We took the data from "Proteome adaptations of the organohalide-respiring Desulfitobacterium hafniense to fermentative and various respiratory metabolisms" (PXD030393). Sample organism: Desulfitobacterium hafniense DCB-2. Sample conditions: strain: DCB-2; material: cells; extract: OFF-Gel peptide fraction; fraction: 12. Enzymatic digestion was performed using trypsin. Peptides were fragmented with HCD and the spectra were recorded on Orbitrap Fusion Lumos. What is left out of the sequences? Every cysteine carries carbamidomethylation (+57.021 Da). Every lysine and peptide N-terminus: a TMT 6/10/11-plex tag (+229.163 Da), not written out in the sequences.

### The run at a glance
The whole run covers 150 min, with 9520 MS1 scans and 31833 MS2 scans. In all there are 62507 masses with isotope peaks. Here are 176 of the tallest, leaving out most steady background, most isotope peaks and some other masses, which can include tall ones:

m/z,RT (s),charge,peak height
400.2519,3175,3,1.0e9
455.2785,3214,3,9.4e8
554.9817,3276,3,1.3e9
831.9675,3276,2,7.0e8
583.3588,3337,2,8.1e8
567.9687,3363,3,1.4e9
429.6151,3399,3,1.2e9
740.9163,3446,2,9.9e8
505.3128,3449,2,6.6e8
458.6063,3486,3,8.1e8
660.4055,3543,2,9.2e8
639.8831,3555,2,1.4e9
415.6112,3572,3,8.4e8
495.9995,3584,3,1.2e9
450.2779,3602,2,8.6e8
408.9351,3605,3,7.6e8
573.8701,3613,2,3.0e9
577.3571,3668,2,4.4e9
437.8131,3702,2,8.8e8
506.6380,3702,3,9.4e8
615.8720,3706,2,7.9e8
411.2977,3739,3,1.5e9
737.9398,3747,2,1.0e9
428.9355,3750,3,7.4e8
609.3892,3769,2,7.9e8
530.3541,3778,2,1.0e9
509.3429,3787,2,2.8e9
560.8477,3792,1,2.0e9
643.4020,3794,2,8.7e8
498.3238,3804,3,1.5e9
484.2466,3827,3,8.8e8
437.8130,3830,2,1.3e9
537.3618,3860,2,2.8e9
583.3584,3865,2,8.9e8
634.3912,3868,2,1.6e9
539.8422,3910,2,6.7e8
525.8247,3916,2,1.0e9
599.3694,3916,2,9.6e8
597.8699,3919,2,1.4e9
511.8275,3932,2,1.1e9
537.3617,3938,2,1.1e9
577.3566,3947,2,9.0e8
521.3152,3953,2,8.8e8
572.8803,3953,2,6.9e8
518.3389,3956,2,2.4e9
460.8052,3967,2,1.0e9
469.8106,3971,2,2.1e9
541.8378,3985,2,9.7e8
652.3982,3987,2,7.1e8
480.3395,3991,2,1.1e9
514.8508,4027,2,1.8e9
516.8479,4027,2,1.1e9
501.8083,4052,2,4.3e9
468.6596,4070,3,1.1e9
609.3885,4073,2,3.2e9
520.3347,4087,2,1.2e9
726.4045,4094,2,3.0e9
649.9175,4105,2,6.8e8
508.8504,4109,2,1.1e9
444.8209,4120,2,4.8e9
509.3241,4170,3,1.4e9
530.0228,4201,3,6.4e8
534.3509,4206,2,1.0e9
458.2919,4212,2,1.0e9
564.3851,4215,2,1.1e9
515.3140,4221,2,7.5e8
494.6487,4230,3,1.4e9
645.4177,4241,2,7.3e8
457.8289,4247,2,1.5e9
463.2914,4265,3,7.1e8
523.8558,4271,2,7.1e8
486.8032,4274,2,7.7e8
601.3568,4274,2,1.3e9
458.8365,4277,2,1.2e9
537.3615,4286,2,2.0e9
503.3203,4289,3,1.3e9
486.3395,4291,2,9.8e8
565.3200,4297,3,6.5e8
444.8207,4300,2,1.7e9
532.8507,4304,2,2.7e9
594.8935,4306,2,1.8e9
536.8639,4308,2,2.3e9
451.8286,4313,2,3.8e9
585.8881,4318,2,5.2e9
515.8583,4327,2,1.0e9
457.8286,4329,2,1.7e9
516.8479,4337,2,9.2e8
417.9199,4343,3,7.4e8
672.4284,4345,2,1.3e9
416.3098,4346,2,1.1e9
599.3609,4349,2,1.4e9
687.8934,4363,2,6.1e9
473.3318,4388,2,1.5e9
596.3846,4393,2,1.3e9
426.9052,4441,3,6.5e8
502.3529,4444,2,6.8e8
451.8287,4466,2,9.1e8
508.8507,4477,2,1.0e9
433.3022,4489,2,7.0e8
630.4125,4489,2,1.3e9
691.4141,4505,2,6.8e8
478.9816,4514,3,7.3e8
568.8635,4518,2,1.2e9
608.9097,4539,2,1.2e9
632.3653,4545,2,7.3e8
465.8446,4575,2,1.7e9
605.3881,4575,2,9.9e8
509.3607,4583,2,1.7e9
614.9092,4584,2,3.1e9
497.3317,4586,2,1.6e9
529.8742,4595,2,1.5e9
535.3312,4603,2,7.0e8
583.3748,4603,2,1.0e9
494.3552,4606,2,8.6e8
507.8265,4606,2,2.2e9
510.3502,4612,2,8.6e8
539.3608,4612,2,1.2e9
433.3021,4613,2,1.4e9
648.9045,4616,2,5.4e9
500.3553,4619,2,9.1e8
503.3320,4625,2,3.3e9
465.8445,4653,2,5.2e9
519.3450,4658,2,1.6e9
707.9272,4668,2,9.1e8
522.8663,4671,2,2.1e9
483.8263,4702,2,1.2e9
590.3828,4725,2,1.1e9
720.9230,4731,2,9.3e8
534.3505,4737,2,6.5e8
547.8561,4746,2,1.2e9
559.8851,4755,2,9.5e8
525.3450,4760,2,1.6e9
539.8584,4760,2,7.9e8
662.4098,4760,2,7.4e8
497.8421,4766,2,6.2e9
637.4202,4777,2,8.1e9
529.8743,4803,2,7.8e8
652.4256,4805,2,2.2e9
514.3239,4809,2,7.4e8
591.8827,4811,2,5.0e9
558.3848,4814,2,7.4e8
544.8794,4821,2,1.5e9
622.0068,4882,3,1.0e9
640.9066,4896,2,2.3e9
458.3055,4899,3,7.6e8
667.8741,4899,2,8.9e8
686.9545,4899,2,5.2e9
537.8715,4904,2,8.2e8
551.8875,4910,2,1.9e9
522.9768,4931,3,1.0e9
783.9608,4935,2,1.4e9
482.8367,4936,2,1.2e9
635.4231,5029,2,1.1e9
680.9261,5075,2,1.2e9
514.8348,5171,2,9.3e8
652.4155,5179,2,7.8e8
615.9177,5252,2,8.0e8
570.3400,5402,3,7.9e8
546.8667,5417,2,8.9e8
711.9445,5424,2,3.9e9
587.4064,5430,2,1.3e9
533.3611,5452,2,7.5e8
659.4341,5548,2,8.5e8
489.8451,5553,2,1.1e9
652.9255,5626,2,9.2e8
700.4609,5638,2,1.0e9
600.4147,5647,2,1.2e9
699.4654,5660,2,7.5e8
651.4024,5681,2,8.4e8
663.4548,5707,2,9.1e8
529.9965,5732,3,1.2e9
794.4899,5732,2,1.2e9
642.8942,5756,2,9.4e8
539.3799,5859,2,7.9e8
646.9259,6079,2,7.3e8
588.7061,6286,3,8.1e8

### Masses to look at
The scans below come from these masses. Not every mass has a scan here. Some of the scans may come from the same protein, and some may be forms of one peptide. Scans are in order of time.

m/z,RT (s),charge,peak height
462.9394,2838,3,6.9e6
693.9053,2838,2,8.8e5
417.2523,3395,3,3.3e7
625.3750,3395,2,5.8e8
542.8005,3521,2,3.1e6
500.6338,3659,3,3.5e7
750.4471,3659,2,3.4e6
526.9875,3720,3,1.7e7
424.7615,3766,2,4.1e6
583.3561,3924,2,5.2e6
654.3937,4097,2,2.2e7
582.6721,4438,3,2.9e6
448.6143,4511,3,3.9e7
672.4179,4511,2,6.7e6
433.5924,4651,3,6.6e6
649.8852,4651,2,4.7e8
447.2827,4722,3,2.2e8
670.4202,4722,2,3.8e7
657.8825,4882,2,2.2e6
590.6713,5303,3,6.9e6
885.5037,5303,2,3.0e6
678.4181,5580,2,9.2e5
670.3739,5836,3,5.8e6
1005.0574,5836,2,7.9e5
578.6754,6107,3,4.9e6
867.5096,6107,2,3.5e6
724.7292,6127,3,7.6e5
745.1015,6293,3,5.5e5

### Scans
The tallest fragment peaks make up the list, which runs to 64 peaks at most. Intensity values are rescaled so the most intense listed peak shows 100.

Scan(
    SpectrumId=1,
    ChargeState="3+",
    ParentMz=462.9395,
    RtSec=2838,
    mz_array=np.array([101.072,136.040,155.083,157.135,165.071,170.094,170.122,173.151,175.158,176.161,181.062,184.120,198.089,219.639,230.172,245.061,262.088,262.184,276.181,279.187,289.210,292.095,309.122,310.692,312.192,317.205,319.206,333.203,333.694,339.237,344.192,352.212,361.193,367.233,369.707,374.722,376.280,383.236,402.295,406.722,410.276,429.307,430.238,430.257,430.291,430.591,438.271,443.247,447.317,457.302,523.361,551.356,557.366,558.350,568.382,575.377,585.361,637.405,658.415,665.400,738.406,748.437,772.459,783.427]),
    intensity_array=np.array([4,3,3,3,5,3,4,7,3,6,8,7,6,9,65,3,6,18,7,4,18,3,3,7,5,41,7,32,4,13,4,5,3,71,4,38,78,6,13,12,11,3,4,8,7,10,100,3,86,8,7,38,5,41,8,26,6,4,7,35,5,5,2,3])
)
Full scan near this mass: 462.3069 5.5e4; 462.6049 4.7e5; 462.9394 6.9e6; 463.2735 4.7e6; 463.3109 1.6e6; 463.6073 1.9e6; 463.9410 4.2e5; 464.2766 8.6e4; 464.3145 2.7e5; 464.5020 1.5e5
What each peak is:
* 101.072 = Imm-Q
* 184.120 = b1++
* 219.639 = b2++
* 230.172 = whole tag
* 262.088 = int(NM[+15.9949])
* 276.181 = b3++
* 333.203 = b4++
* 339.237 = a1
* 367.233 = b1
* 376.280 = y1
* 406.722 = b5++
* 410.276 = a2
* 429.307 = y2-H2O
* 430.291 = y2-NH3
* 438.271 = b2
* 447.317 = y2
* 523.361 = a3
* 551.356 = b3
* 557.366 = y3-H2O
* 558.350 = y3-NH3
* 575.377 = y3
* 637.405 = a4
* 658.415 = y4-CH4SO
* 665.400 = b4
* 748.437 = b5-CH4SO
* 772.459 = y5-CH4SO
Candidate: HALNM[+15.9949]QAK (prob. 0.99)
From: Hydrogen:quinone oxidoreductase (Dhaf_2742, B8FWF6)

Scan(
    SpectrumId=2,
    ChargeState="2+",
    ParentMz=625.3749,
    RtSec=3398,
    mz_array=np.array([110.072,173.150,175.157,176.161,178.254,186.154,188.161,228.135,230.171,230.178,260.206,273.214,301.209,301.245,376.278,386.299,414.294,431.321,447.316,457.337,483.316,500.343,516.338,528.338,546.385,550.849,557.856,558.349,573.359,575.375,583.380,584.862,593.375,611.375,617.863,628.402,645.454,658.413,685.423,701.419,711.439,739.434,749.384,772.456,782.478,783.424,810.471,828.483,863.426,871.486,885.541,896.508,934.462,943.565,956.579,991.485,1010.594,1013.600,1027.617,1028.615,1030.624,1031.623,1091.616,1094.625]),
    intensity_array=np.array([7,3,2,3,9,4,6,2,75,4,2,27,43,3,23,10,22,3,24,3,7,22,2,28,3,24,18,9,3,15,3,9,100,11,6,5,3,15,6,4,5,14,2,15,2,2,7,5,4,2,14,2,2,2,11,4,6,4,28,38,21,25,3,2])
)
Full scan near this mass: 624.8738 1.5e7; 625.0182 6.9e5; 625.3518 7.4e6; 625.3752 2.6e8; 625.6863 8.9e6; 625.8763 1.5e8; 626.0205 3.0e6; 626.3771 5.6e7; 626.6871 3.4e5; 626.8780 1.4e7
Against scan 1, this peptide measures about 137.06 Da lighter. The peaks in common include scan 1's y1, y2 and y3. Shifted by that mass: scan 1's b2 to 301.209 (b1 here), b3 to 414.294 (b2 here), b4 to 528.338 (b3 here).
What each peak is:
* 230.171 = whole tag
* 273.214 = a1
* 301.209 = b1
* 376.278 = y1
* 386.299 = a2
* 414.294 = b2
* 447.316 = y2
* 500.343 = a3
* 528.338 = b3
* 558.349 = y3-NH3
* 575.375 = y3
* 593.375 = parent-CH4SO++
* 611.375 = b4-CH4SO
* 658.413 = y4-CH4SO
* 739.434 = b5-CH4SO
* 772.456 = y5-CH4SO
* 810.471 = b6-CH4SO
* 885.541 = y6-CH4SO
Candidate: ALNM[+15.9949]QAK (prob. 0.99)
From: Hydrogen:quinone oxidoreductase (Dhaf_2742, B8FWF6)

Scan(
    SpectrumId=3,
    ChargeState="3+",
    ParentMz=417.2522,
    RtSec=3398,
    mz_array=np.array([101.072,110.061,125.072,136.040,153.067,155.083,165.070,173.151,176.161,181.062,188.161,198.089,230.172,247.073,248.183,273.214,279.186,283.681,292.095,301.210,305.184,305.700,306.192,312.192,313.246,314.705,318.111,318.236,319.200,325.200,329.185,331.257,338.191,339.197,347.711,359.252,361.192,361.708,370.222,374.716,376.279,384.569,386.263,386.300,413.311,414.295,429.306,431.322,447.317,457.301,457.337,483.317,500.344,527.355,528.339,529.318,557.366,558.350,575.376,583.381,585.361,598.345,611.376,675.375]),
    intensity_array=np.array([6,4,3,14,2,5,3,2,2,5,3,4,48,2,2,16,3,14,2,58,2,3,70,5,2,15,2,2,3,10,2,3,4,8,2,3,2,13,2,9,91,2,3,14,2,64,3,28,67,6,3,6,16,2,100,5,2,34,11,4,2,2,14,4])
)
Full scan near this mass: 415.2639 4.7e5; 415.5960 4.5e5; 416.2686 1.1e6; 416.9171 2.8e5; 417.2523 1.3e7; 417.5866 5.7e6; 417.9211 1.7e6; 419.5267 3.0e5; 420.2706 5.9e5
Same neutral mass as scan 2, at another charge and at about the same time. Shared peaks include scan 2's b1, b2, b3, y1, y2 and y3.
What each peak is:
* 101.072 = Imm-Q
* 230.172 = whole tag
* 273.214 = a1
* 301.210 = b1
* 359.252 = y1-NH3
* 361.708 = y4++
* 376.279 = y1
* 386.300 = a2
* 414.295 = b2
* 429.306 = y2-H2O
* 447.317 = y2
* 500.344 = a3
* 528.339 = b3
* 557.366 = y3-H2O
* 558.350 = y3-NH3
* 575.376 = y3
* 611.376 = b4-CH4SO
* 675.375 = b4
Candidate: ALNM[+15.9949]QAK (prob. 0.99)
From: Hydrogen:quinone oxidoreductase (Dhaf_2742, B8FWF6)

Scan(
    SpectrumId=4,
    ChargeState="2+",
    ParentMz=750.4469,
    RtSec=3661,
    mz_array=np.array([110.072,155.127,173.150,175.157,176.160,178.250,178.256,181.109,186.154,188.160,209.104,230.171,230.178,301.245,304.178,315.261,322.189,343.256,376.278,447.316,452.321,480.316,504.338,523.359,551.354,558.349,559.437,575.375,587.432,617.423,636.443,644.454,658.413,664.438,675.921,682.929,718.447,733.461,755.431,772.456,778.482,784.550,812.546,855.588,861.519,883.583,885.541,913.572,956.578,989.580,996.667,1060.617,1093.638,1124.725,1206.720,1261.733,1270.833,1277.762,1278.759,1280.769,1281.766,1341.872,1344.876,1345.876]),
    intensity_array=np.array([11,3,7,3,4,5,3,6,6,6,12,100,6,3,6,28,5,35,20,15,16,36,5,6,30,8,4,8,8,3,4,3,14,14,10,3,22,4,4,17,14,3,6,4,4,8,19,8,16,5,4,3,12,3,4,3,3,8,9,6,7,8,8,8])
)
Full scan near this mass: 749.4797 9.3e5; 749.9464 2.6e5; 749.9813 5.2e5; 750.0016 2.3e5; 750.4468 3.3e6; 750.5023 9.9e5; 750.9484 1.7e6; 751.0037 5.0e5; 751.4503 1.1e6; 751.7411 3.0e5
Against scan 1, the neutral mass is about 113.08 Da heavier. The peaks in common include that scan's y1, y2 and y3. Shifted by that mass: that scan's b1 to 480.316 (b2 here), b2 to 551.354 (b3 here), b3 to 664.438 (b4 here), b4 to 778.482 (b5 here).
What each peak is:
* 110.072 = Imm-H
* 230.171 = whole tag
* 315.261 = a1
* 322.189 = int(HAL)
* 343.256 = b1
* 376.278 = y1
* 447.316 = y2
* 452.321 = a2
* 480.316 = b2
* 523.359 = a3
* 551.354 = b3
* 558.349 = y3-NH3
* 575.375 = y3
* 636.443 = a4
* 658.413 = y4-CH4SO
* 664.438 = b4
* 718.447 = parent-CH4SO++
* 772.456 = y5-CH4SO
* 778.482 = b5
* 861.519 = b6-CH4SO
* 885.541 = y6-CH4SO
* 956.578 = y7-CH4SO
* 989.580 = b7-CH4SO
* 1060.617 = b8-CH4SO
* 1093.638 = y8-CH4SO
Candidate: LHALNM[+15.9949]QAK (prob. 0.99)
From: Hydrogen:quinone oxidoreductase (Dhaf_2742, B8FWF6)

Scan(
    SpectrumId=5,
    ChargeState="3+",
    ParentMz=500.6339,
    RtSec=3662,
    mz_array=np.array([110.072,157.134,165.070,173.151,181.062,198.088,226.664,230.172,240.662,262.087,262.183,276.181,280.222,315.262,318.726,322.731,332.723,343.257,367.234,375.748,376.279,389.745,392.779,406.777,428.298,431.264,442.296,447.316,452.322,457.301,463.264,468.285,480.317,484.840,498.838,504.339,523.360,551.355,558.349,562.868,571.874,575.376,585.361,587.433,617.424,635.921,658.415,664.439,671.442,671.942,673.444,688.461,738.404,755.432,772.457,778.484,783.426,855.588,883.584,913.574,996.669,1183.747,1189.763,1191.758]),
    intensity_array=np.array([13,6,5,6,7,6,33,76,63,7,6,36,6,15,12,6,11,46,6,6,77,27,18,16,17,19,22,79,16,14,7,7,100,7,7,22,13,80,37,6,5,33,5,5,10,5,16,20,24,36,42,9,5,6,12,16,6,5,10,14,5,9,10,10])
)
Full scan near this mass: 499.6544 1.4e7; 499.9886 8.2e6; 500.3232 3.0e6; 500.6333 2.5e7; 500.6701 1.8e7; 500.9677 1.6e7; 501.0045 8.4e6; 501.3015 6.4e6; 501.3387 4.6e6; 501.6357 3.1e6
Same neutral mass as scan 4, in a different charge state and at about the same time. Shared peaks include scan 4's b1, b2, b3, b4, b5, y1, y2 and y3.
What each peak is:
* 110.072 = Imm-H
* 230.172 = whole tag
* 240.662 = b2++
* 262.087 = int(NM[+15.9949])
* 276.181 = b3++
* 315.262 = a1
* 332.723 = b4++
* 343.257 = b1
* 376.279 = y1
* 389.745 = b5++
* 447.316 = y2
* 452.322 = a2
* 463.264 = b6++
* 480.317 = b2
* 523.360 = a3
* 551.355 = b3
* 558.349 = y3-NH3
* 575.376 = y3
* 658.415 = y4-CH4SO
* 664.439 = b4
* 772.457 = y5-CH4SO
* 778.484 = b5
Candidate: LHALNM[+15.9949]QAK (prob. 0.99)
From: Hydrogen:quinone oxidoreductase (Dhaf_2742, B8FWF6)

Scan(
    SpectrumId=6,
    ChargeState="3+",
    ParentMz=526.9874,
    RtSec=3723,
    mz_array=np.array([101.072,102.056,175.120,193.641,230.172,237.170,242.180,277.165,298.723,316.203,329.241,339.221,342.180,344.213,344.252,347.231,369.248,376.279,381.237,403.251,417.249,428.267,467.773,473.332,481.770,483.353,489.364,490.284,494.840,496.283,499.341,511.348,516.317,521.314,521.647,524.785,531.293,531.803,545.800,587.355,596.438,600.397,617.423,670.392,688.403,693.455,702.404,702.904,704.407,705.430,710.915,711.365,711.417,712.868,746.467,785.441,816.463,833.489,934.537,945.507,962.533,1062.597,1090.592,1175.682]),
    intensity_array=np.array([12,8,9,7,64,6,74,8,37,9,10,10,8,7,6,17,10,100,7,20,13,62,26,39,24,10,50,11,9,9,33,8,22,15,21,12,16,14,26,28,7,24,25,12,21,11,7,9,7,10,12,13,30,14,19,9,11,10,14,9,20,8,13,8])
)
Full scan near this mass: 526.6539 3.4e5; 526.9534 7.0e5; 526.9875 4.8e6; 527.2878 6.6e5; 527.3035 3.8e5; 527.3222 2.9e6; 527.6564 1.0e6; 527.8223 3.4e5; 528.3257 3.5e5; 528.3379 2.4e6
What each peak is:
* 101.072 = Imm-Q
* 102.056 = Imm-E
* 193.641 = b1++
* 230.172 = whole tag
* 344.213 = b4-H2O++
* 376.279 = y1
* 417.249 = b5++
* 481.770 = b6++
* 489.364 = y2
* 516.317 = b2-NH3
* 521.314 = parent-NH3+++
* 521.647 = parent-NH3+++ M+1
* 545.800 = b7++
* 587.355 = b3-NH3
* 600.397 = y3-NH3
* 617.423 = y3
* 688.403 = b4-NH3
* 705.430 = b4
* 746.467 = y4
* 816.463 = b5-NH3
* 833.489 = b5
* 934.537 = a6
* 945.507 = b6-NH3
* 962.533 = b6
* 1062.597 = a7
* 1090.592 = b7
* 1175.682 = y8-H2O
Candidate: RFATQEQIK (prob. 0.99)
From: UspA domain protein (Dhaf_0870, B8FX47)

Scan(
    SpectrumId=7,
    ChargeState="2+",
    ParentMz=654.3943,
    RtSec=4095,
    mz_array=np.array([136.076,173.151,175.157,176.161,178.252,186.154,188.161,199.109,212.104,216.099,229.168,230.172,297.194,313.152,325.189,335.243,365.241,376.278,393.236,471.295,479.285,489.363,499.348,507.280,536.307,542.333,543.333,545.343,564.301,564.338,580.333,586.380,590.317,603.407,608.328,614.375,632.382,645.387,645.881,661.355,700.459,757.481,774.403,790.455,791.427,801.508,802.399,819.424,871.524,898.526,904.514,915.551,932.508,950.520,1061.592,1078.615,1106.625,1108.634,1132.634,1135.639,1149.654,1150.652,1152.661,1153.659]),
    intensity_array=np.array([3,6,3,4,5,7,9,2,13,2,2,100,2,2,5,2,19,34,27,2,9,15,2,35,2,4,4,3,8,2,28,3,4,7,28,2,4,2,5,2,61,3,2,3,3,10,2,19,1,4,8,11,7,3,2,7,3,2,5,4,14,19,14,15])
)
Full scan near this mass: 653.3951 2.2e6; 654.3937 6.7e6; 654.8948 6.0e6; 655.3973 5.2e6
What each peak is:
* 136.076 = Imm-Y
* 199.109 = int(TP)
* 212.104 = int(PN)
* 216.099 = int(NT)
* 230.172 = whole tag
* 313.152 = int(NTP)
* 325.189 = int(PNI)
* 365.241 = a1
* 376.278 = y1
* 393.236 = b1
* 479.285 = a2
* 489.363 = y2
* 507.280 = b2
* 580.333 = a3
* 586.380 = y3-NH3
* 590.317 = b3-H2O
* 603.407 = y3
* 608.328 = b3
* 645.387 = parent-H2O++
* 645.881 = parent-NH3++
* 700.459 = y4
* 791.427 = a5
* 801.508 = y5
* 802.399 = b5-NH3
* 819.424 = b5
* 898.526 = y6-NH3
* 904.514 = a6
* 915.551 = y6
* 932.508 = b6
Candidate: YNTPNIK (prob. 0.99)
From: UspA domain protein (Dhaf_0870, B8FX47)

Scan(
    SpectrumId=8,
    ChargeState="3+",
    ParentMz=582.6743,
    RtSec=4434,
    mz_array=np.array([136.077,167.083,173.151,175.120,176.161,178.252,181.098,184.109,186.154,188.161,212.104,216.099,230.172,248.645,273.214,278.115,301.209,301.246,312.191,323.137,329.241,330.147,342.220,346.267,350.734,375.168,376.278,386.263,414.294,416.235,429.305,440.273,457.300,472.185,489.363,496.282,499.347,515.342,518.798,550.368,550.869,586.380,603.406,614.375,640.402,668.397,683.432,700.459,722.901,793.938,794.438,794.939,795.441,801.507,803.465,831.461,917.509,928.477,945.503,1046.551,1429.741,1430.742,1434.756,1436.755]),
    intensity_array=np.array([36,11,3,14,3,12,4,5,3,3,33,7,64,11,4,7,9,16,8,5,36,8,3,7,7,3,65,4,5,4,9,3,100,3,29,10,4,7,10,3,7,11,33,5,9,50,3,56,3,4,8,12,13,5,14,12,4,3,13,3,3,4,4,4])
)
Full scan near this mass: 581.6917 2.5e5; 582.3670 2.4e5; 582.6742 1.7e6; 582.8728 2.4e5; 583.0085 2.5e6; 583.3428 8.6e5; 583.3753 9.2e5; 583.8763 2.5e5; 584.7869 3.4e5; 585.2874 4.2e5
Relative to scan 7, this peptide measures about 438.23 Da heavier. Recurring here: that scan's y1, y2, y3, y4 and y5. Shifted by that mass: that scan's b1 to 831.461 (b5 here), b2 to 945.503 (b6 here), b3 to 1046.551 (b7 here).
What each peak is:
* 136.077 = Imm-Y
* 184.109 = int(PN-CO)
* 212.104 = int(PN)
* 216.099 = int(NT)
* 230.172 = whole tag
* 278.115 = int(NY)
* 301.246 = a1
* 329.241 = b1
* 342.220 = y4-NH3++
* 350.734 = y4++
* 375.168 = int(PNY)
* 376.278 = y1
* 429.305 = a2
* 440.273 = b2-NH3
* 457.300 = b2
* 489.363 = y2
* 586.380 = y3-NH3
* 603.406 = y3
* 640.402 = a4
* 668.397 = b4
* 683.432 = y4-NH3
* 700.459 = y4
* 801.507 = y5
* 803.465 = a5
* 831.461 = b5
* 917.509 = a6
* 928.477 = b6-NH3
* 945.503 = b6
* 1046.551 = b7
Candidate: VQPNYNTPNIK (prob. 0.99)
From: UspA domain protein (Dhaf_0870, B8FX47)

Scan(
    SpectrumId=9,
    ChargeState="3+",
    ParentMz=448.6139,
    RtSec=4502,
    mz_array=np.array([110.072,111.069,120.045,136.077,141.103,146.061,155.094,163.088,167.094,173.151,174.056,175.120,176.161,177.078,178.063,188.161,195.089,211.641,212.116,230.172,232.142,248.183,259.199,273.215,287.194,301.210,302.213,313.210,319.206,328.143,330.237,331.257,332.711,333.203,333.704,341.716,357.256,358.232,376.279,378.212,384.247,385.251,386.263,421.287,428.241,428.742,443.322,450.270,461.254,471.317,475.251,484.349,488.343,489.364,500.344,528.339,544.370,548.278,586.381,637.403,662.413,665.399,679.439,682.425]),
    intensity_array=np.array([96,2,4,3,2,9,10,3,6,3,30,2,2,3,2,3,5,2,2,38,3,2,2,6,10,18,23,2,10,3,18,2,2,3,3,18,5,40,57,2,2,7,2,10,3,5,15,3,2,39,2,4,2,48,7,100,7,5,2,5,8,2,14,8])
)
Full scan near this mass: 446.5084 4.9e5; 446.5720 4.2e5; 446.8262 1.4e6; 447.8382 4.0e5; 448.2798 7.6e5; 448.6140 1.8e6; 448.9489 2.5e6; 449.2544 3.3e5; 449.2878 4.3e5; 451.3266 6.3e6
What each peak is:
* 110.072 = Imm-H
* 167.094 = int(GH-CO)
* 195.089 = int(GH)
* 230.172 = whole tag
* 259.199 = a1
* 287.194 = b1
* 328.143 = int(HW[+3.9949])
* 330.237 = a2
* 333.203 = b5++
* 358.232 = b2
* 376.279 = y1
* 428.241 = b6++
* 443.322 = a3
* 471.317 = b3
* 489.364 = y2
* 500.344 = a4
* 528.339 = b4
* 637.403 = a5
* 662.413 = y3-NH3
* 665.399 = b5
* 679.439 = y3
Candidate: GALGHW[+3.9949]IK (prob. 0.85); or GALGHW[+3.9949]LK (prob. 0.05)
I/L variants: identical fragment masses.
From: Hydrogen:quinone oxidoreductase (Dhaf_2742, B8FWF6)

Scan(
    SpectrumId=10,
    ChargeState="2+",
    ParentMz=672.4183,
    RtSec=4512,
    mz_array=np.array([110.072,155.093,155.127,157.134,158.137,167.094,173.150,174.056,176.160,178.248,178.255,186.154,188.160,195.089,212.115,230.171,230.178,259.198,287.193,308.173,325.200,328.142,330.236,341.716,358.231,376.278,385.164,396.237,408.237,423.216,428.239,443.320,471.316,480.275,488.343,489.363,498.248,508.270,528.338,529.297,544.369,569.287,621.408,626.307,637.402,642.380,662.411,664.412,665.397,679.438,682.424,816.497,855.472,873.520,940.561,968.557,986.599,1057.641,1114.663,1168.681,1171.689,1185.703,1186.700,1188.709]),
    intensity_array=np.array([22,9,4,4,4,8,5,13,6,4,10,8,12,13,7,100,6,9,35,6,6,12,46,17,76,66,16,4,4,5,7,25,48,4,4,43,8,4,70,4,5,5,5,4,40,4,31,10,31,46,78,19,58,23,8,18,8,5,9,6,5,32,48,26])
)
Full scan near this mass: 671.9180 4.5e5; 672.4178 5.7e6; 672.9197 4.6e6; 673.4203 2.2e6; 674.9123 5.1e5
Same neutral mass as scan 9, at another charge and at about the same time. Shared peaks include scan 9's b2, b3, b4, b5, b6++, y1, y2 and y3.
What each peak is:
* 110.072 = Imm-H
* 167.094 = int(GH-CO)
* 195.089 = int(GH)
* 230.171 = whole tag
* 259.198 = a1
* 287.193 = b1
* 308.173 = int(LGH)
* 328.142 = int(HW[+3.9949])
* 330.236 = a2
* 358.231 = b2
* 376.278 = y1
* 385.164 = int(GHW[+3.9949])
* 428.239 = b6++
* 443.320 = a3
* 471.316 = b3
* 489.363 = y2
* 498.248 = int(LGHW[+3.9949])
* 528.338 = b4
* 637.402 = a5
* 662.411 = y3-NH3
* 665.397 = b5
* 679.438 = y3
* 816.497 = y4
* 855.472 = b6
* 873.520 = y5
* 940.561 = a7
* 968.557 = b7
* 986.599 = y6
* 1057.641 = y7
Candidate: GALGHW[+3.9949]IK (prob. 0.85); or GALGHW[+3.9949]LK (prob. 0.05)
I/L variants: identical fragment masses.
From: Hydrogen:quinone oxidoreductase (Dhaf_2742, B8FWF6)

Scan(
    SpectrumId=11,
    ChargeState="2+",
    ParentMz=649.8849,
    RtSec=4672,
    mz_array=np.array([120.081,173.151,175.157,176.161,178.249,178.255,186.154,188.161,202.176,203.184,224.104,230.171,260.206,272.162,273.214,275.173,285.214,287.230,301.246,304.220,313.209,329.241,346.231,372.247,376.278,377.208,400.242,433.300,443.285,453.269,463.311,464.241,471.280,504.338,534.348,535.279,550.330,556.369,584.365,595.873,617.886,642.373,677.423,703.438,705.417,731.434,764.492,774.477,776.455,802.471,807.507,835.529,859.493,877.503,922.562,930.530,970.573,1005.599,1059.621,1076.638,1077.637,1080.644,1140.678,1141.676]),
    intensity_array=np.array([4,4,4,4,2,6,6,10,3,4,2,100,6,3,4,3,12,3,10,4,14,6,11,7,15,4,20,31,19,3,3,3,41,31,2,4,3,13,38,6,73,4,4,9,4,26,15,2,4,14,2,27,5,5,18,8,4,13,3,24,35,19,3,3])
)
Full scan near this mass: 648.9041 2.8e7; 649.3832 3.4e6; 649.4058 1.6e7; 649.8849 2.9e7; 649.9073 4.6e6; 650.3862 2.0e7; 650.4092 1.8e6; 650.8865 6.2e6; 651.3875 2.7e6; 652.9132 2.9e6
What each peak is:
* 120.081 = Imm-F
* 230.171 = whole tag
* 376.278 = y1
* 377.208 = b1
* 400.242 = b2-CH4SO
* 433.300 = y2
* 453.269 = y7-NH3++
* 464.241 = b2
* 471.280 = b3-CH4SO
* 504.338 = y3
* 535.279 = b3
* 584.365 = b4-CH4SO
* 617.886 = parent-CH4SO++
* 731.434 = b5-CH4SO
* 764.492 = y5
* 802.471 = b6-CH4SO
* 835.529 = y6
* 859.493 = b7-CH4SO
* 922.562 = y7
Candidate: M[+15.9949]SALFAGK (prob. 0.99)
From: Hydrogen:quinone oxidoreductase (Dhaf_2742, B8FWF6)

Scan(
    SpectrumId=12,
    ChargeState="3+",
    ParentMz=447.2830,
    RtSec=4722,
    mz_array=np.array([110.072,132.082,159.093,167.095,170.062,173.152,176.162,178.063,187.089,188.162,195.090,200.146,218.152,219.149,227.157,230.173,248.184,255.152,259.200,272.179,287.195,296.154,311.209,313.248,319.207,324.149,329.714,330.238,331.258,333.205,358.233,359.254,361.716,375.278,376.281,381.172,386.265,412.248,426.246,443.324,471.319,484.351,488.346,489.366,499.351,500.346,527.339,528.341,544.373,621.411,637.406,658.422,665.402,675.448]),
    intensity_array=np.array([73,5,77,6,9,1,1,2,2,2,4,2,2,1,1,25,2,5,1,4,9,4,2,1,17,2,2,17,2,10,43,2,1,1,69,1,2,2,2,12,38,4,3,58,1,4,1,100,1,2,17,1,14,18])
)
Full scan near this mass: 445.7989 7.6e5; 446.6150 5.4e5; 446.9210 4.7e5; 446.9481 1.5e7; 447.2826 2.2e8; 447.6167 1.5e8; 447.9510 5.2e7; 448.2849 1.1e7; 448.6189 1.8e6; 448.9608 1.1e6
Compared with scan 9, the neutral mass is about 3.99 Da lighter. Shared peaks include scan 9's b1, b2, b3, b4, b5, b5++, y1 and y2. Shifted by that mass, divided by the ion's charge: scan 9's b6++ to 426.246, y3 to 675.448.
What each peak is:
* 110.072 = Imm-H
* 159.093 = Imm-W
* 167.095 = int(GH-CO)
* 195.090 = int(GH)
* 230.173 = whole tag
* 259.200 = a1
* 287.195 = b1
* 296.154 = int(HW-CO)
* 324.149 = int(HW)
* 329.714 = y3-NH3++
* 330.238 = a2
* 333.205 = b5++
* 358.233 = b2
* 359.254 = y1-NH3
* 376.281 = y1
* 381.172 = int(GHW)
* 426.246 = b6++
* 443.324 = a3
* 471.319 = b3
* 489.366 = y2
* 500.346 = a4
* 528.341 = b4
* 637.406 = a5
* 658.422 = y3-NH3
* 665.402 = b5
* 675.448 = y3
Candidate: GALGHWIK (prob. 0.60); or GALGHWLK (prob. 0.35)
I/L variants: identical fragment masses.
From: Hydrogen:quinone oxidoreductase (Dhaf_2742, B8FWF6)

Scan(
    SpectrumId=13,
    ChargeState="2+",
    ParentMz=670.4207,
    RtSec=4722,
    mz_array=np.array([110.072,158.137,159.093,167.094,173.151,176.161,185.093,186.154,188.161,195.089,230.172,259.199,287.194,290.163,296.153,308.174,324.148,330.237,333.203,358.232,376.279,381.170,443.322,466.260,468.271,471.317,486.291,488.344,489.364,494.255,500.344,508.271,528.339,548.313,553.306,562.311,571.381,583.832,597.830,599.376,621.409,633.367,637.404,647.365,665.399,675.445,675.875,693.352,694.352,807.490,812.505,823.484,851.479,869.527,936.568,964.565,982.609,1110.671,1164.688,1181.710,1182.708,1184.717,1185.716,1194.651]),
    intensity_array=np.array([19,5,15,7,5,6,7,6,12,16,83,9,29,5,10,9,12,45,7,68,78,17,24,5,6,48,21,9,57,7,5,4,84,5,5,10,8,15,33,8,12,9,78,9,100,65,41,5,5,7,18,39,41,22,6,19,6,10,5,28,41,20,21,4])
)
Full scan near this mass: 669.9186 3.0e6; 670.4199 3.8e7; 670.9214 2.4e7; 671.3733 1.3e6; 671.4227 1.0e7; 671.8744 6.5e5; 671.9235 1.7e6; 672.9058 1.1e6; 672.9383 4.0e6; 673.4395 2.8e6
Relative to scan 9, the neutral mass is about 3.99 Da lighter. Shared peaks include that scan's b1, b2, b3, b4, b5, b5++, y1 and y2. Shifted by that mass: that scan's y3 to 675.445.
What each peak is:
* 110.072 = Imm-H
* 159.093 = Imm-W
* 167.094 = int(GH-CO)
* 195.089 = int(GH)
* 230.172 = whole tag
* 259.199 = a1
* 287.194 = b1
* 296.153 = int(HW-CO)
* 308.174 = int(LGH)
* 324.148 = int(HW)
* 330.237 = a2
* 333.203 = b5++
* 358.232 = b2
* 376.279 = y1
* 381.170 = int(GHW)
* 443.322 = a3
* 471.317 = b3
* 489.364 = y2
* 494.255 = int(LGHW)
* 500.344 = a4
* 528.339 = b4
* 637.404 = a5
* 665.399 = b5
* 675.445 = y3
* 812.505 = y4
* 823.484 = a6
* 851.479 = b6
* 869.527 = y5
* 936.568 = a7
* 964.565 = b7
* 982.609 = y6
Candidate: GALGHWIK (prob. 0.60); or GALGHWLK (prob. 0.35)
I/L variants: identical fragment masses.
From: Hydrogen:quinone oxidoreductase (Dhaf_2742, B8FWF6)

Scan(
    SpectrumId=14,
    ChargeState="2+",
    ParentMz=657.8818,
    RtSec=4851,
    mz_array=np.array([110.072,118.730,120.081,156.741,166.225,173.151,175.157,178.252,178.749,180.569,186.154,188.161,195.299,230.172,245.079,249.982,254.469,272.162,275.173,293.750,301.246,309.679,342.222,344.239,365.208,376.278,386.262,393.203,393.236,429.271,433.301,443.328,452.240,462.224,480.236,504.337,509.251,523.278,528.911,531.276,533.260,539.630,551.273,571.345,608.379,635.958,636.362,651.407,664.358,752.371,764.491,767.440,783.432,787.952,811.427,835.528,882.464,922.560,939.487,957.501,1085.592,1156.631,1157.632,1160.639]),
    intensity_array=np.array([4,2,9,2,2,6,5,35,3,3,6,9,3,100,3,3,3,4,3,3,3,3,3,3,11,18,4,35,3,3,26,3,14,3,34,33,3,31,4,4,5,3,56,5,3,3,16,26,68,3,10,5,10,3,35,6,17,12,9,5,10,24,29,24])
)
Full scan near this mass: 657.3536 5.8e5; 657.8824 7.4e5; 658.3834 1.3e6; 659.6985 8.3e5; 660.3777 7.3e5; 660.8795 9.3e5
Compared with scan 11, the neutral mass is about 15.99 Da heavier. Recurring here: that scan's y1, y2, y3, y5, y6 and y7. Shifted by that mass: that scan's b1 to 393.203, b2 to 480.236, b3 to 551.273.
What each peak is:
* 120.081 = Imm-F
* 230.172 = whole tag
* 272.162 = int(SAL)
* 365.208 = a1
* 376.278 = y1
* 393.203 = b1
* 433.301 = y2
* 452.240 = a2
* 462.224 = b2-H2O
* 480.236 = b2
* 504.337 = y3
* 523.278 = a3
* 533.260 = b3-H2O
* 551.273 = b3
* 636.362 = a4
* 651.407 = y4
* 664.358 = b4
* 764.491 = y5
* 783.432 = a5
* 811.427 = b5
* 835.528 = y6
* 882.464 = b6
* 922.560 = y7
* 939.487 = b7
Candidate: M[+31.9898]SALFAGK (prob. 0.90)
From: Hydrogen:quinone oxidoreductase (Dhaf_2742, B8FWF6)

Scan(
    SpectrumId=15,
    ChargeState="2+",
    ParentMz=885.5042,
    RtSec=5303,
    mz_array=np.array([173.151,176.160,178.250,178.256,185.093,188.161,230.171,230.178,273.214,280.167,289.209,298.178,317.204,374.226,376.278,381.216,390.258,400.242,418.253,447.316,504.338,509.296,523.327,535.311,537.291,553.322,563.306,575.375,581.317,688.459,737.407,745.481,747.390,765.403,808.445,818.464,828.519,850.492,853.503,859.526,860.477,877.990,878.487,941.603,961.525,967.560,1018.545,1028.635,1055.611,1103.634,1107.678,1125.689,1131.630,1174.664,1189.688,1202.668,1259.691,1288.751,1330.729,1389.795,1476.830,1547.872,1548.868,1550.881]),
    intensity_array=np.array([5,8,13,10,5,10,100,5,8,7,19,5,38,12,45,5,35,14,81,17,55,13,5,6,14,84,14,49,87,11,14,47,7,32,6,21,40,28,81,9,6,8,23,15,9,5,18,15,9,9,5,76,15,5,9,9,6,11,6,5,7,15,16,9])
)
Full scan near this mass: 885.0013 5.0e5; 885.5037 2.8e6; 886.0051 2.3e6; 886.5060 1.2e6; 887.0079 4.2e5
What each peak is:
* 185.093 = int(PS)
* 230.171 = whole tag
* 280.167 = int(PSL-H2O)
* 289.209 = a1
* 298.178 = int(PSL)
* 317.204 = b1
* 376.278 = y1
* 390.258 = a2
* 400.242 = b2-H2O
* 418.253 = b2
* 447.316 = y2
* 504.338 = y3
* 553.322 = a3
* 563.306 = b3-H2O
* 575.375 = y4
* 581.317 = b3
* 688.459 = y5
* 737.407 = a5
* 745.481 = y6
* 747.390 = b5-H2O
* 765.403 = b5
* 828.519 = y7-CH4SO
* 850.492 = a6
* 853.503 = parent-CH4SO++
* 860.477 = b6-H2O
* 878.487 = b6
* 941.603 = y8-CH4SO
* 961.525 = b7-CH4SO
* 1018.545 = b8-CH4SO
* 1028.635 = y9-CH4SO
* 1125.689 = y10-CH4SO
* 1131.630 = b9-CH4SO
* 1189.688 = y10
* 1202.668 = b10-CH4SO
* 1259.691 = b11-CH4SO
* 1288.751 = y11-CH4SO
* 1330.729 = b12-CH4SO
* 1389.795 = y12-CH4SO
Candidate: STYPSLM[+15.9949]GLAGAK (prob. 0.99)
From: Farnesyl diphosphate synthase (Dhaf_3491, B8FQ48)

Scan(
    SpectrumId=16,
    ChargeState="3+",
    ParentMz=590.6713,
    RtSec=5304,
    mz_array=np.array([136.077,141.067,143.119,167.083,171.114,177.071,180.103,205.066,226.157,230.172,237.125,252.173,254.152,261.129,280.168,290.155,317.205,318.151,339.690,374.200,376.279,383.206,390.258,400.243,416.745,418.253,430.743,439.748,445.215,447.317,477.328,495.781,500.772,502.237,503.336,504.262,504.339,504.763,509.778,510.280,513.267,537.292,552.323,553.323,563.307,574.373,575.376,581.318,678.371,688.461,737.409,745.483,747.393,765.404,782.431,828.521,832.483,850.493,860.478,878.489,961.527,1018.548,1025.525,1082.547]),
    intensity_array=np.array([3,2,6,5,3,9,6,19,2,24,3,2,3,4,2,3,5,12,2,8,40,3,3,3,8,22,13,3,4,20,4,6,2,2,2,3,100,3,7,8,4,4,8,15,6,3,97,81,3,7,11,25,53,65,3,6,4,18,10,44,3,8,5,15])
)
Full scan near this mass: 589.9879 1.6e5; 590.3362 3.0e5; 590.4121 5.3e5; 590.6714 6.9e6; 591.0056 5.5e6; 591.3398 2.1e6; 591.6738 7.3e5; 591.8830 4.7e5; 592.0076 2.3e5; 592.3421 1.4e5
The same neutral mass as scan 15, in a different charge state and at about the same time. Shared peaks include scan 15's b5, b6, y1, y2, y3, y4, y5 and y6.
What each peak is:
* 136.077 = Imm-Y
* 143.119 = int(GL-CO)
* 171.114 = int(GL)
* 177.071 = int(M[+15.9949]G-CO)
* 205.066 = int(M[+15.9949]G)
* 230.172 = whole tag
* 261.129 = int(LM[+15.9949])
* 317.205 = b1
* 318.151 = int(LM[+15.9949]G)
* 376.279 = y1
* 390.258 = a2
* 400.243 = b2-H2O
* 418.253 = b2
* 445.215 = int(PSLM[+15.9949])
* 447.317 = y2
* 502.237 = int(PSLM[+15.9949]G)
* 504.339 = y3
* 553.323 = a3
* 563.307 = b3-H2O
* 575.376 = y4
* 581.318 = b3
* 678.371 = b4
* 688.461 = y5
* 737.409 = a5
* 745.483 = y6
* 747.393 = b5-H2O
* 765.404 = b5
* 828.521 = y7-CH4SO
* 850.493 = a6
* 860.478 = b6-H2O
* 878.489 = b6
* 961.527 = b7-CH4SO
* 1018.548 = b8-CH4SO
* 1025.525 = b7
* 1082.547 = b8
Candidate: STYPSLM[+15.9949]GLAGAK (prob. 0.99)
From: Farnesyl diphosphate synthase (Dhaf_3491, B8FQ48)

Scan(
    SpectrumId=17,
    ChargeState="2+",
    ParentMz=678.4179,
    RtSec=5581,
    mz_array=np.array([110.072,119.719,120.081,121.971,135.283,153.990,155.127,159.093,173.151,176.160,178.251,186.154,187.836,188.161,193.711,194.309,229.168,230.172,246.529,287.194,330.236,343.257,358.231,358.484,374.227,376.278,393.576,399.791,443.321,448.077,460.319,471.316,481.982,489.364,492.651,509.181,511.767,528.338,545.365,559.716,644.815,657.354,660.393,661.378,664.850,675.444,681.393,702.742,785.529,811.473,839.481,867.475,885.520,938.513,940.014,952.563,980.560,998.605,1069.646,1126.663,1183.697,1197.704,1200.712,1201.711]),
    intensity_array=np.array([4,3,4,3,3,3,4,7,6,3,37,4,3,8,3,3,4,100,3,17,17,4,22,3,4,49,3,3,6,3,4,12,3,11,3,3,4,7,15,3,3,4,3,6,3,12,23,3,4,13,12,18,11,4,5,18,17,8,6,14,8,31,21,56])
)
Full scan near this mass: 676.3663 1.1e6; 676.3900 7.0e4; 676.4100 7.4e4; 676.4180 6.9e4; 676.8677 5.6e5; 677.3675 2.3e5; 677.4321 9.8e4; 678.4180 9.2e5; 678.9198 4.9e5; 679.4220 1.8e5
Against scan 10, the neutral mass is about 12.00 Da heavier. Shared peaks include scan 10's b1, b2, b3, b4, y1 and y2. Moved by the same mass: scan 10's b6 to 867.475, b7 to 980.560, y5 to 885.520, y6 to 998.605, y7 to 1069.646.
What each peak is:
* 110.072 = Imm-H
* 159.093 = Imm-W
* 230.172 = whole tag
* 287.194 = b1
* 330.236 = a2
* 358.231 = b2
* 376.278 = y1
* 443.321 = a3
* 471.316 = b3
* 489.364 = y2
* 528.338 = b4
* 675.444 = y3
* 681.393 = b5
* 811.473 = y4-NH3
* 839.481 = a6
* 867.475 = b6
* 885.520 = y5
* 952.563 = a7
* 980.560 = b7
* 998.605 = y6
* 1069.646 = y7
Candidate: GALGH[+15.9949]WIK (prob. 0.85); or GALGH[+15.9949]WLK (prob. 0.05)
I/L variants: identical fragment masses.
From: Hydrogen:quinone oxidoreductase (Dhaf_2742, B8FWF6)

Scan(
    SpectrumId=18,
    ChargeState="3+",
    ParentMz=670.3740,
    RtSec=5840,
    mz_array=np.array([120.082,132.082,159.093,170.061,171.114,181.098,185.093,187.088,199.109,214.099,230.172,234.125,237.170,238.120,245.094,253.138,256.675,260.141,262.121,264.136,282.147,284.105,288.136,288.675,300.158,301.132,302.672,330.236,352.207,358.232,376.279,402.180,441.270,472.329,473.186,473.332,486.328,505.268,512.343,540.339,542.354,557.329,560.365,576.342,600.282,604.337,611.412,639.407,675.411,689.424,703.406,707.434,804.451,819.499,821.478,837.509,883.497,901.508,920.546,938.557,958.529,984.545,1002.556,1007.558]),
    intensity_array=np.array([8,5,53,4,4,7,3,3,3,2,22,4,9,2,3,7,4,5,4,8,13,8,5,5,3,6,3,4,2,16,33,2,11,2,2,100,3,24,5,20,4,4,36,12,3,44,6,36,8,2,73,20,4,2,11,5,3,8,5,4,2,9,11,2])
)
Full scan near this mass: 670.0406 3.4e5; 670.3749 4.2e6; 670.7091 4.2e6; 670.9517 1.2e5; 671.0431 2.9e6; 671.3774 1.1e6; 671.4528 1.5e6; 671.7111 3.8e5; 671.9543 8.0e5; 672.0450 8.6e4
What each peak is:
* 120.082 = Imm-F
* 159.093 = Imm-W
* 171.114 = int(PT-CO)
* 181.098 = int(PT-H2O)
* 185.093 = int(SP)
* 199.109 = int(PT)
* 230.172 = whole tag
* 234.125 = int(NF-CO)
* 237.170 = y2++
* 260.141 = int(TW-CO)
* 262.121 = int(NF)
* 282.147 = int(PTT-H2O)
* 288.136 = int(TW)
* 300.158 = int(PTT)
* 301.132 = int(WN)
* 330.236 = a1
* 358.232 = b1
* 376.279 = y1
* 402.180 = int(TWN)
* 441.270 = b2-CH4SO
* 473.332 = y2
* 505.268 = b2
* 540.339 = b3-CH4SO
* 542.354 = y3-H2O
* 560.365 = y3
* 576.342 = a3
* 600.282 = int(PTTWN)
* 604.337 = b3
* 639.407 = b4-CH4SO
* 675.411 = a4
* 689.424 = y4-H2O
* 703.406 = b4
* 707.434 = y4
* 804.451 = y5-NH3
* 821.478 = y5
* 837.509 = b6-CH4SO
* 883.497 = b6-H2O
* 901.508 = b6
* 938.557 = b7-CH4SO
* 984.545 = b7-H2O
* 1002.556 = b7
* 1007.558 = y6
Candidate: QM[+15.9949]VVPTTWNFSPK (prob. 0.99)
From: Hydrogen:quinone oxidoreductase (Dhaf_2742, B8FWF6)

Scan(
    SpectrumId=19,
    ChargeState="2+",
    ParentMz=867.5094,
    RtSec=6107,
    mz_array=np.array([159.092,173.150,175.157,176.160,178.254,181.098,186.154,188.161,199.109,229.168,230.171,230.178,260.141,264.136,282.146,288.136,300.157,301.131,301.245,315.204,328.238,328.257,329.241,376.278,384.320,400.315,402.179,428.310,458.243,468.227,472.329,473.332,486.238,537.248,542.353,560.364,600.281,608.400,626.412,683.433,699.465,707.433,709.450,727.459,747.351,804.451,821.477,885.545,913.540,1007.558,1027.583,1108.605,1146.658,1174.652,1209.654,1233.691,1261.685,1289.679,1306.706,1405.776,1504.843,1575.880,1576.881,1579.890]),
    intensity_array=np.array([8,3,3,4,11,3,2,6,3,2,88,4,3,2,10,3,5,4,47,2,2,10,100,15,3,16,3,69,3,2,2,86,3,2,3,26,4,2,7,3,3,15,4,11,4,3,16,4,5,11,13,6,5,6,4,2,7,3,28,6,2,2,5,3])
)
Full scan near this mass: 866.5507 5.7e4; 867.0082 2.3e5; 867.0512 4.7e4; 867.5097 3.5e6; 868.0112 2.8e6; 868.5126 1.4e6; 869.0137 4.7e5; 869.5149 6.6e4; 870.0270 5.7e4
Compared with scan 18, this peptide measures about 275.10 Da lighter. The peaks in common include scan 18's y1, y2, y3, y4, y5 and y6. Moved by the same mass: that scan's b3 to 329.241 (b1 here), b4 to 428.310 (b2 here), b6 to 626.412 (b4 here), b7 to 727.459 (b5 here).
What each peak is:
* 159.092 = Imm-W
* 181.098 = int(PT-H2O)
* 199.109 = int(PT)
* 230.171 = whole tag
* 260.141 = int(TW-CO)
* 282.146 = int(PTT-H2O)
* 288.136 = int(TW)
* 300.157 = int(PTT)
* 301.131 = int(WN)
* 301.245 = a1
* 329.241 = b1
* 376.278 = y1
* 400.315 = a2
* 402.179 = int(TWN)
* 428.310 = b2
* 473.332 = y2
* 486.238 = int(PTTW)
* 542.353 = y3-H2O
* 560.364 = y3
* 600.281 = int(PTTWN)
* 608.400 = b4-H2O
* 626.412 = b4
* 699.465 = a5
* 707.433 = y4
* 709.450 = b5-H2O
* 727.459 = b5
* 747.351 = int(PTTWNF)
* 804.451 = y5-NH3
* 821.477 = y5
* 885.545 = a6
* 913.540 = b6
* 1007.558 = y6
* 1027.583 = b7
* 1108.605 = y7
* 1146.658 = a8
* 1174.652 = b8
* 1209.654 = y8
* 1233.691 = a9
* 1261.685 = b9
* 1289.679 = y9-NH3
* 1306.706 = y9
* 1405.776 = y10
Candidate: VVPTTWNFSPK (prob. 0.99)
From: Hydrogen:quinone oxidoreductase (Dhaf_2742, B8FWF6)

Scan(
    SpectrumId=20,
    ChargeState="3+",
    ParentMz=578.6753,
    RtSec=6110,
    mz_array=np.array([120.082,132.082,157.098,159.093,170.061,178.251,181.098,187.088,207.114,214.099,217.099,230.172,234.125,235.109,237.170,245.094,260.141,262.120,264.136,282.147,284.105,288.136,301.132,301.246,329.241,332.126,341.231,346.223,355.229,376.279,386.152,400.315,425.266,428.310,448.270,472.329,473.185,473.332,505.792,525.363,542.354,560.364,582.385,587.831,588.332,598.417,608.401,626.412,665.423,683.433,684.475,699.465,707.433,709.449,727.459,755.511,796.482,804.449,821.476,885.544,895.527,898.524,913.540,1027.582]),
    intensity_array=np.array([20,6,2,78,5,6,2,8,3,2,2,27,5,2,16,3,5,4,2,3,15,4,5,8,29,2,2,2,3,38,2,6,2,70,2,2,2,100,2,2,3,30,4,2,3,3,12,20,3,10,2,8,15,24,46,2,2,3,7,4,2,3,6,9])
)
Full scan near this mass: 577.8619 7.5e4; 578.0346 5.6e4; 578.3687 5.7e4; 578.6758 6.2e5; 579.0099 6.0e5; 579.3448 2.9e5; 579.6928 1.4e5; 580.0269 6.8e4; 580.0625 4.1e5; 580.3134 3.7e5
Same neutral mass as scan 19, at another charge and at about the same time. The peaks in common include scan 19's b5, b6, b7, y1, y2, y3, y4 and y5.
What each peak is:
* 120.082 = Imm-F
* 159.093 = Imm-W
* 207.114 = int(FS-CO)
* 217.099 = int(FS-H2O)
* 230.172 = whole tag
* 234.125 = int(NF-CO)
* 235.109 = int(FS)
* 237.170 = y2++
* 260.141 = int(TW-CO)
* 262.120 = int(NF)
* 288.136 = int(TW)
* 301.132 = int(WN)
* 301.246 = a1
* 329.241 = b1
* 376.279 = y1
* 400.315 = a2
* 428.310 = b2
* 473.332 = y2
* 525.363 = b3
* 542.354 = y3-H2O
* 560.364 = y3
* 598.417 = a4
* 608.401 = b4-H2O
* 626.412 = b4
* 699.465 = a5
* 707.433 = y4
* 709.449 = b5-H2O
* 727.459 = b5
* 804.449 = y5-NH3
* 821.476 = y5
* 885.544 = a6
* 895.527 = b6-H2O
* 913.540 = b6
* 1027.582 = b7
Candidate: VVPTTWNFSPK (prob. 0.99)
From: Hydrogen:quinone oxidoreductase (Dhaf_2742, B8FWF6)

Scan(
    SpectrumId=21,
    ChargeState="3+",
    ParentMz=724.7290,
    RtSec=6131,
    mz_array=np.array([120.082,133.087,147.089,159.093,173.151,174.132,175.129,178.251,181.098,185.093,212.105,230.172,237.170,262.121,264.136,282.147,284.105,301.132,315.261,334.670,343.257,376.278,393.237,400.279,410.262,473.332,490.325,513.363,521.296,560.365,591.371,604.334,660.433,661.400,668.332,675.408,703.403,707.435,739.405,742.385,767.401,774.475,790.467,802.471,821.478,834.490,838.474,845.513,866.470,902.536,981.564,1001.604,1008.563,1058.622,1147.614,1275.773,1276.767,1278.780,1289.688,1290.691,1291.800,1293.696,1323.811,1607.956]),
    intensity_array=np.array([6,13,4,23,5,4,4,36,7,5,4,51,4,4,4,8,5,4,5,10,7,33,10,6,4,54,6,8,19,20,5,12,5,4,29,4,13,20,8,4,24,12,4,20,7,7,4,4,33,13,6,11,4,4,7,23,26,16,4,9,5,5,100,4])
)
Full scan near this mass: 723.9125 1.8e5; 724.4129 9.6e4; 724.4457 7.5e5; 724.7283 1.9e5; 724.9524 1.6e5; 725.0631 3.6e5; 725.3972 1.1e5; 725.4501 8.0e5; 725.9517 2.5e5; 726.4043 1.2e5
Compared with scan 18, this peptide measures about 163.07 Da heavier. Shared peaks include that scan's y1, y2, y2++, y3, y4 and y5. Shifted by that mass: that scan's b1 to 521.296 (b2 here), b2 to 668.332 (b3 here), b3 to 767.401 (b4 here), b4 to 866.470 (b5 here).
What each peak is:
* 120.082 = Imm-F
* 159.093 = Imm-W
* 230.172 = whole tag
* 237.170 = y2++
* 376.278 = y1
* 393.237 = b1
* 473.332 = y2
* 521.296 = b2
* 560.365 = y3
* 604.334 = b3-CH4SO
* 668.332 = b3
* 703.403 = b4-CH4SO
* 707.435 = y4
* 739.405 = a4
* 767.401 = b4
* 802.471 = b5-CH4SO
* 821.478 = y5
* 838.474 = a5
* 866.470 = b5
* 1147.614 = b8-H2O
* 1289.688 = y9-NH3
Candidate: YQM[+15.9949]VVPTTWNFSPK (prob. 0.99)
From: Hydrogen:quinone oxidoreductase (Dhaf_2742, B8FWF6)

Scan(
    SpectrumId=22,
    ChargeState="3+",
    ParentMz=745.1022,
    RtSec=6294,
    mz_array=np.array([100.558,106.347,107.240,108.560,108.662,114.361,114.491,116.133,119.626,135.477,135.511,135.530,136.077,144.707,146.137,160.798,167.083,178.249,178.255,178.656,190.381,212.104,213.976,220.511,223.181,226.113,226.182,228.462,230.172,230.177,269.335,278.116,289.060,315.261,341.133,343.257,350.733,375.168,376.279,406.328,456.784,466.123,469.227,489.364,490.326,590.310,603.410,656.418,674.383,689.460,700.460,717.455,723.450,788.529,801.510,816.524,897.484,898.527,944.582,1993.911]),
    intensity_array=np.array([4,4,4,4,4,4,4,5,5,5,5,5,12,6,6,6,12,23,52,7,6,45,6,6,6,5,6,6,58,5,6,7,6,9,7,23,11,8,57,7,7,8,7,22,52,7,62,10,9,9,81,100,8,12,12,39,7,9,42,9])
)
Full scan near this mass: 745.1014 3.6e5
Relative to scan 8, this peptide measures about 487.28 Da heavier. Recurring here: that scan's y1, y2, y4, y4++ and y5. Moved by the same mass: that scan's b1 to 816.524 (b5 here), b2 to 944.582 (b6 here).
What each peak is:
* 136.077 = Imm-Y
* 212.104 = int(PN)
* 230.172 = whole tag
* 278.116 = int(NY)
* 315.261 = a1
* 343.257 = b1
* 350.733 = y4++
* 375.168 = int(PNY)
* 376.279 = y1
* 489.364 = y2
* 490.326 = b2
* 603.410 = b3
* 689.460 = a4
* 700.460 = y4
* 717.455 = b4
* 788.529 = a5
* 801.510 = y5
* 816.524 = b5
* 898.527 = y6-NH3
* 944.582 = b6
Candidate: IFLNVQPNYNTPNIK (prob. 0.99)
From: UspA domain protein (Dhaf_0870, B8FX47)

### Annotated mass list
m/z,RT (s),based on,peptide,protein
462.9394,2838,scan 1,HALNM[+15.9949]QAK,Hydrogen:quinone oxidoreductase (B8FWF6)
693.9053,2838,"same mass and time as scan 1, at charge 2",HALNM[+15.9949]QAK,Hydrogen:quinone oxidoreductase (B8FWF6)
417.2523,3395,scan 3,ALNM[+15.9949]QAK,Hydrogen:quinone oxidoreductase (B8FWF6)
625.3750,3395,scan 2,ALNM[+15.9949]QAK,Hydrogen:quinone oxidoreductase (B8FWF6)
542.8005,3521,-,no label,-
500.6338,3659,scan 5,LHALNM[+15.9949]QAK,Hydrogen:quinone oxidoreductase (B8FWF6)
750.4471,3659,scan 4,LHALNM[+15.9949]QAK,Hydrogen:quinone oxidoreductase (B8FWF6)
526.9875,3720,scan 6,RFATQEQIK,UspA domain protein (B8FX47)
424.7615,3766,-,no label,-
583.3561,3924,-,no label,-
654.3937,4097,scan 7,YNTPNIK,UspA domain protein (B8FX47)
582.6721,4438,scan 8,VQPNYNTPNIK,UspA domain protein (B8FX47)
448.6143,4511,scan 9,GALGHW[+3.9949]IK,Hydrogen:quinone oxidoreductase (B8FWF6)
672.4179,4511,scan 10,GALGHW[+3.9949]IK,Hydrogen:quinone oxidoreductase (B8FWF6)
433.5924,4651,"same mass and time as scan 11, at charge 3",M[+15.9949]SALFAGK,Hydrogen:quinone oxidoreductase (B8FWF6)
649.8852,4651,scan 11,M[+15.9949]SALFAGK,Hydrogen:quinone oxidoreductase (B8FWF6)
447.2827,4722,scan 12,GALGHWIK (I or L uncertain),Hydrogen:quinone oxidoreductase (B8FWF6)
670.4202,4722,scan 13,GALGHWIK (I or L uncertain),Hydrogen:quinone oxidoreductase (B8FWF6)
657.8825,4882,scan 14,M[+31.9898]SALFAGK,Hydrogen:quinone oxidoreductase (B8FWF6)
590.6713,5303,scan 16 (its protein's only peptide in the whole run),STYPSLM[+15.9949]GLAGAK,Farnesyl diphosphate synthase (B8FQ48) (rests on one peptide)
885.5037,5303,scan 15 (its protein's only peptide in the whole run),STYPSLM[+15.9949]GLAGAK,Farnesyl diphosphate synthase (B8FQ48) (rests on one peptide)
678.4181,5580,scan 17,GALGH[+15.9949]WIK,Hydrogen:quinone oxidoreductase (B8FWF6)
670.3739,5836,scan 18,QM[+15.9949]VVPTTWNFSPK,Hydrogen:quinone oxidoreductase (B8FWF6)
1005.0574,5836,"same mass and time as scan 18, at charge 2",QM[+15.9949]VVPTTWNFSPK,Hydrogen:quinone oxidoreductase (B8FWF6)
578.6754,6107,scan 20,VVPTTWNFSPK,Hydrogen:quinone oxidoreductase (B8FWF6)
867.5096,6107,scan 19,VVPTTWNFSPK,Hydrogen:quinone oxidoreductase (B8FWF6)
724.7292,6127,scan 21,YQM[+15.9949]VVPTTWNFSPK,Hydrogen:quinone oxidoreductase (B8FWF6)
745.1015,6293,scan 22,IFLNVQPNYNTPNIK,UspA domain protein (B8FX47)

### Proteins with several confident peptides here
- Scans 1, 2, 3, 4, 5, 9, 10, 11, 12, 13, 14, 17, 18, 19, 20 and 21: 8 peptides of Hydrogen:quinone oxidoreductase (Dhaf_2742, B8FWF6). These scans cover residues 175-183, 187-194, 431-438 and 447-460 of its 518 residues.
- Scans 6, 7, 8 and 22: 4 peptides of UspA domain protein (Dhaf_0870, B8FX47). These scans cover residues 33-56 of its 140 residues.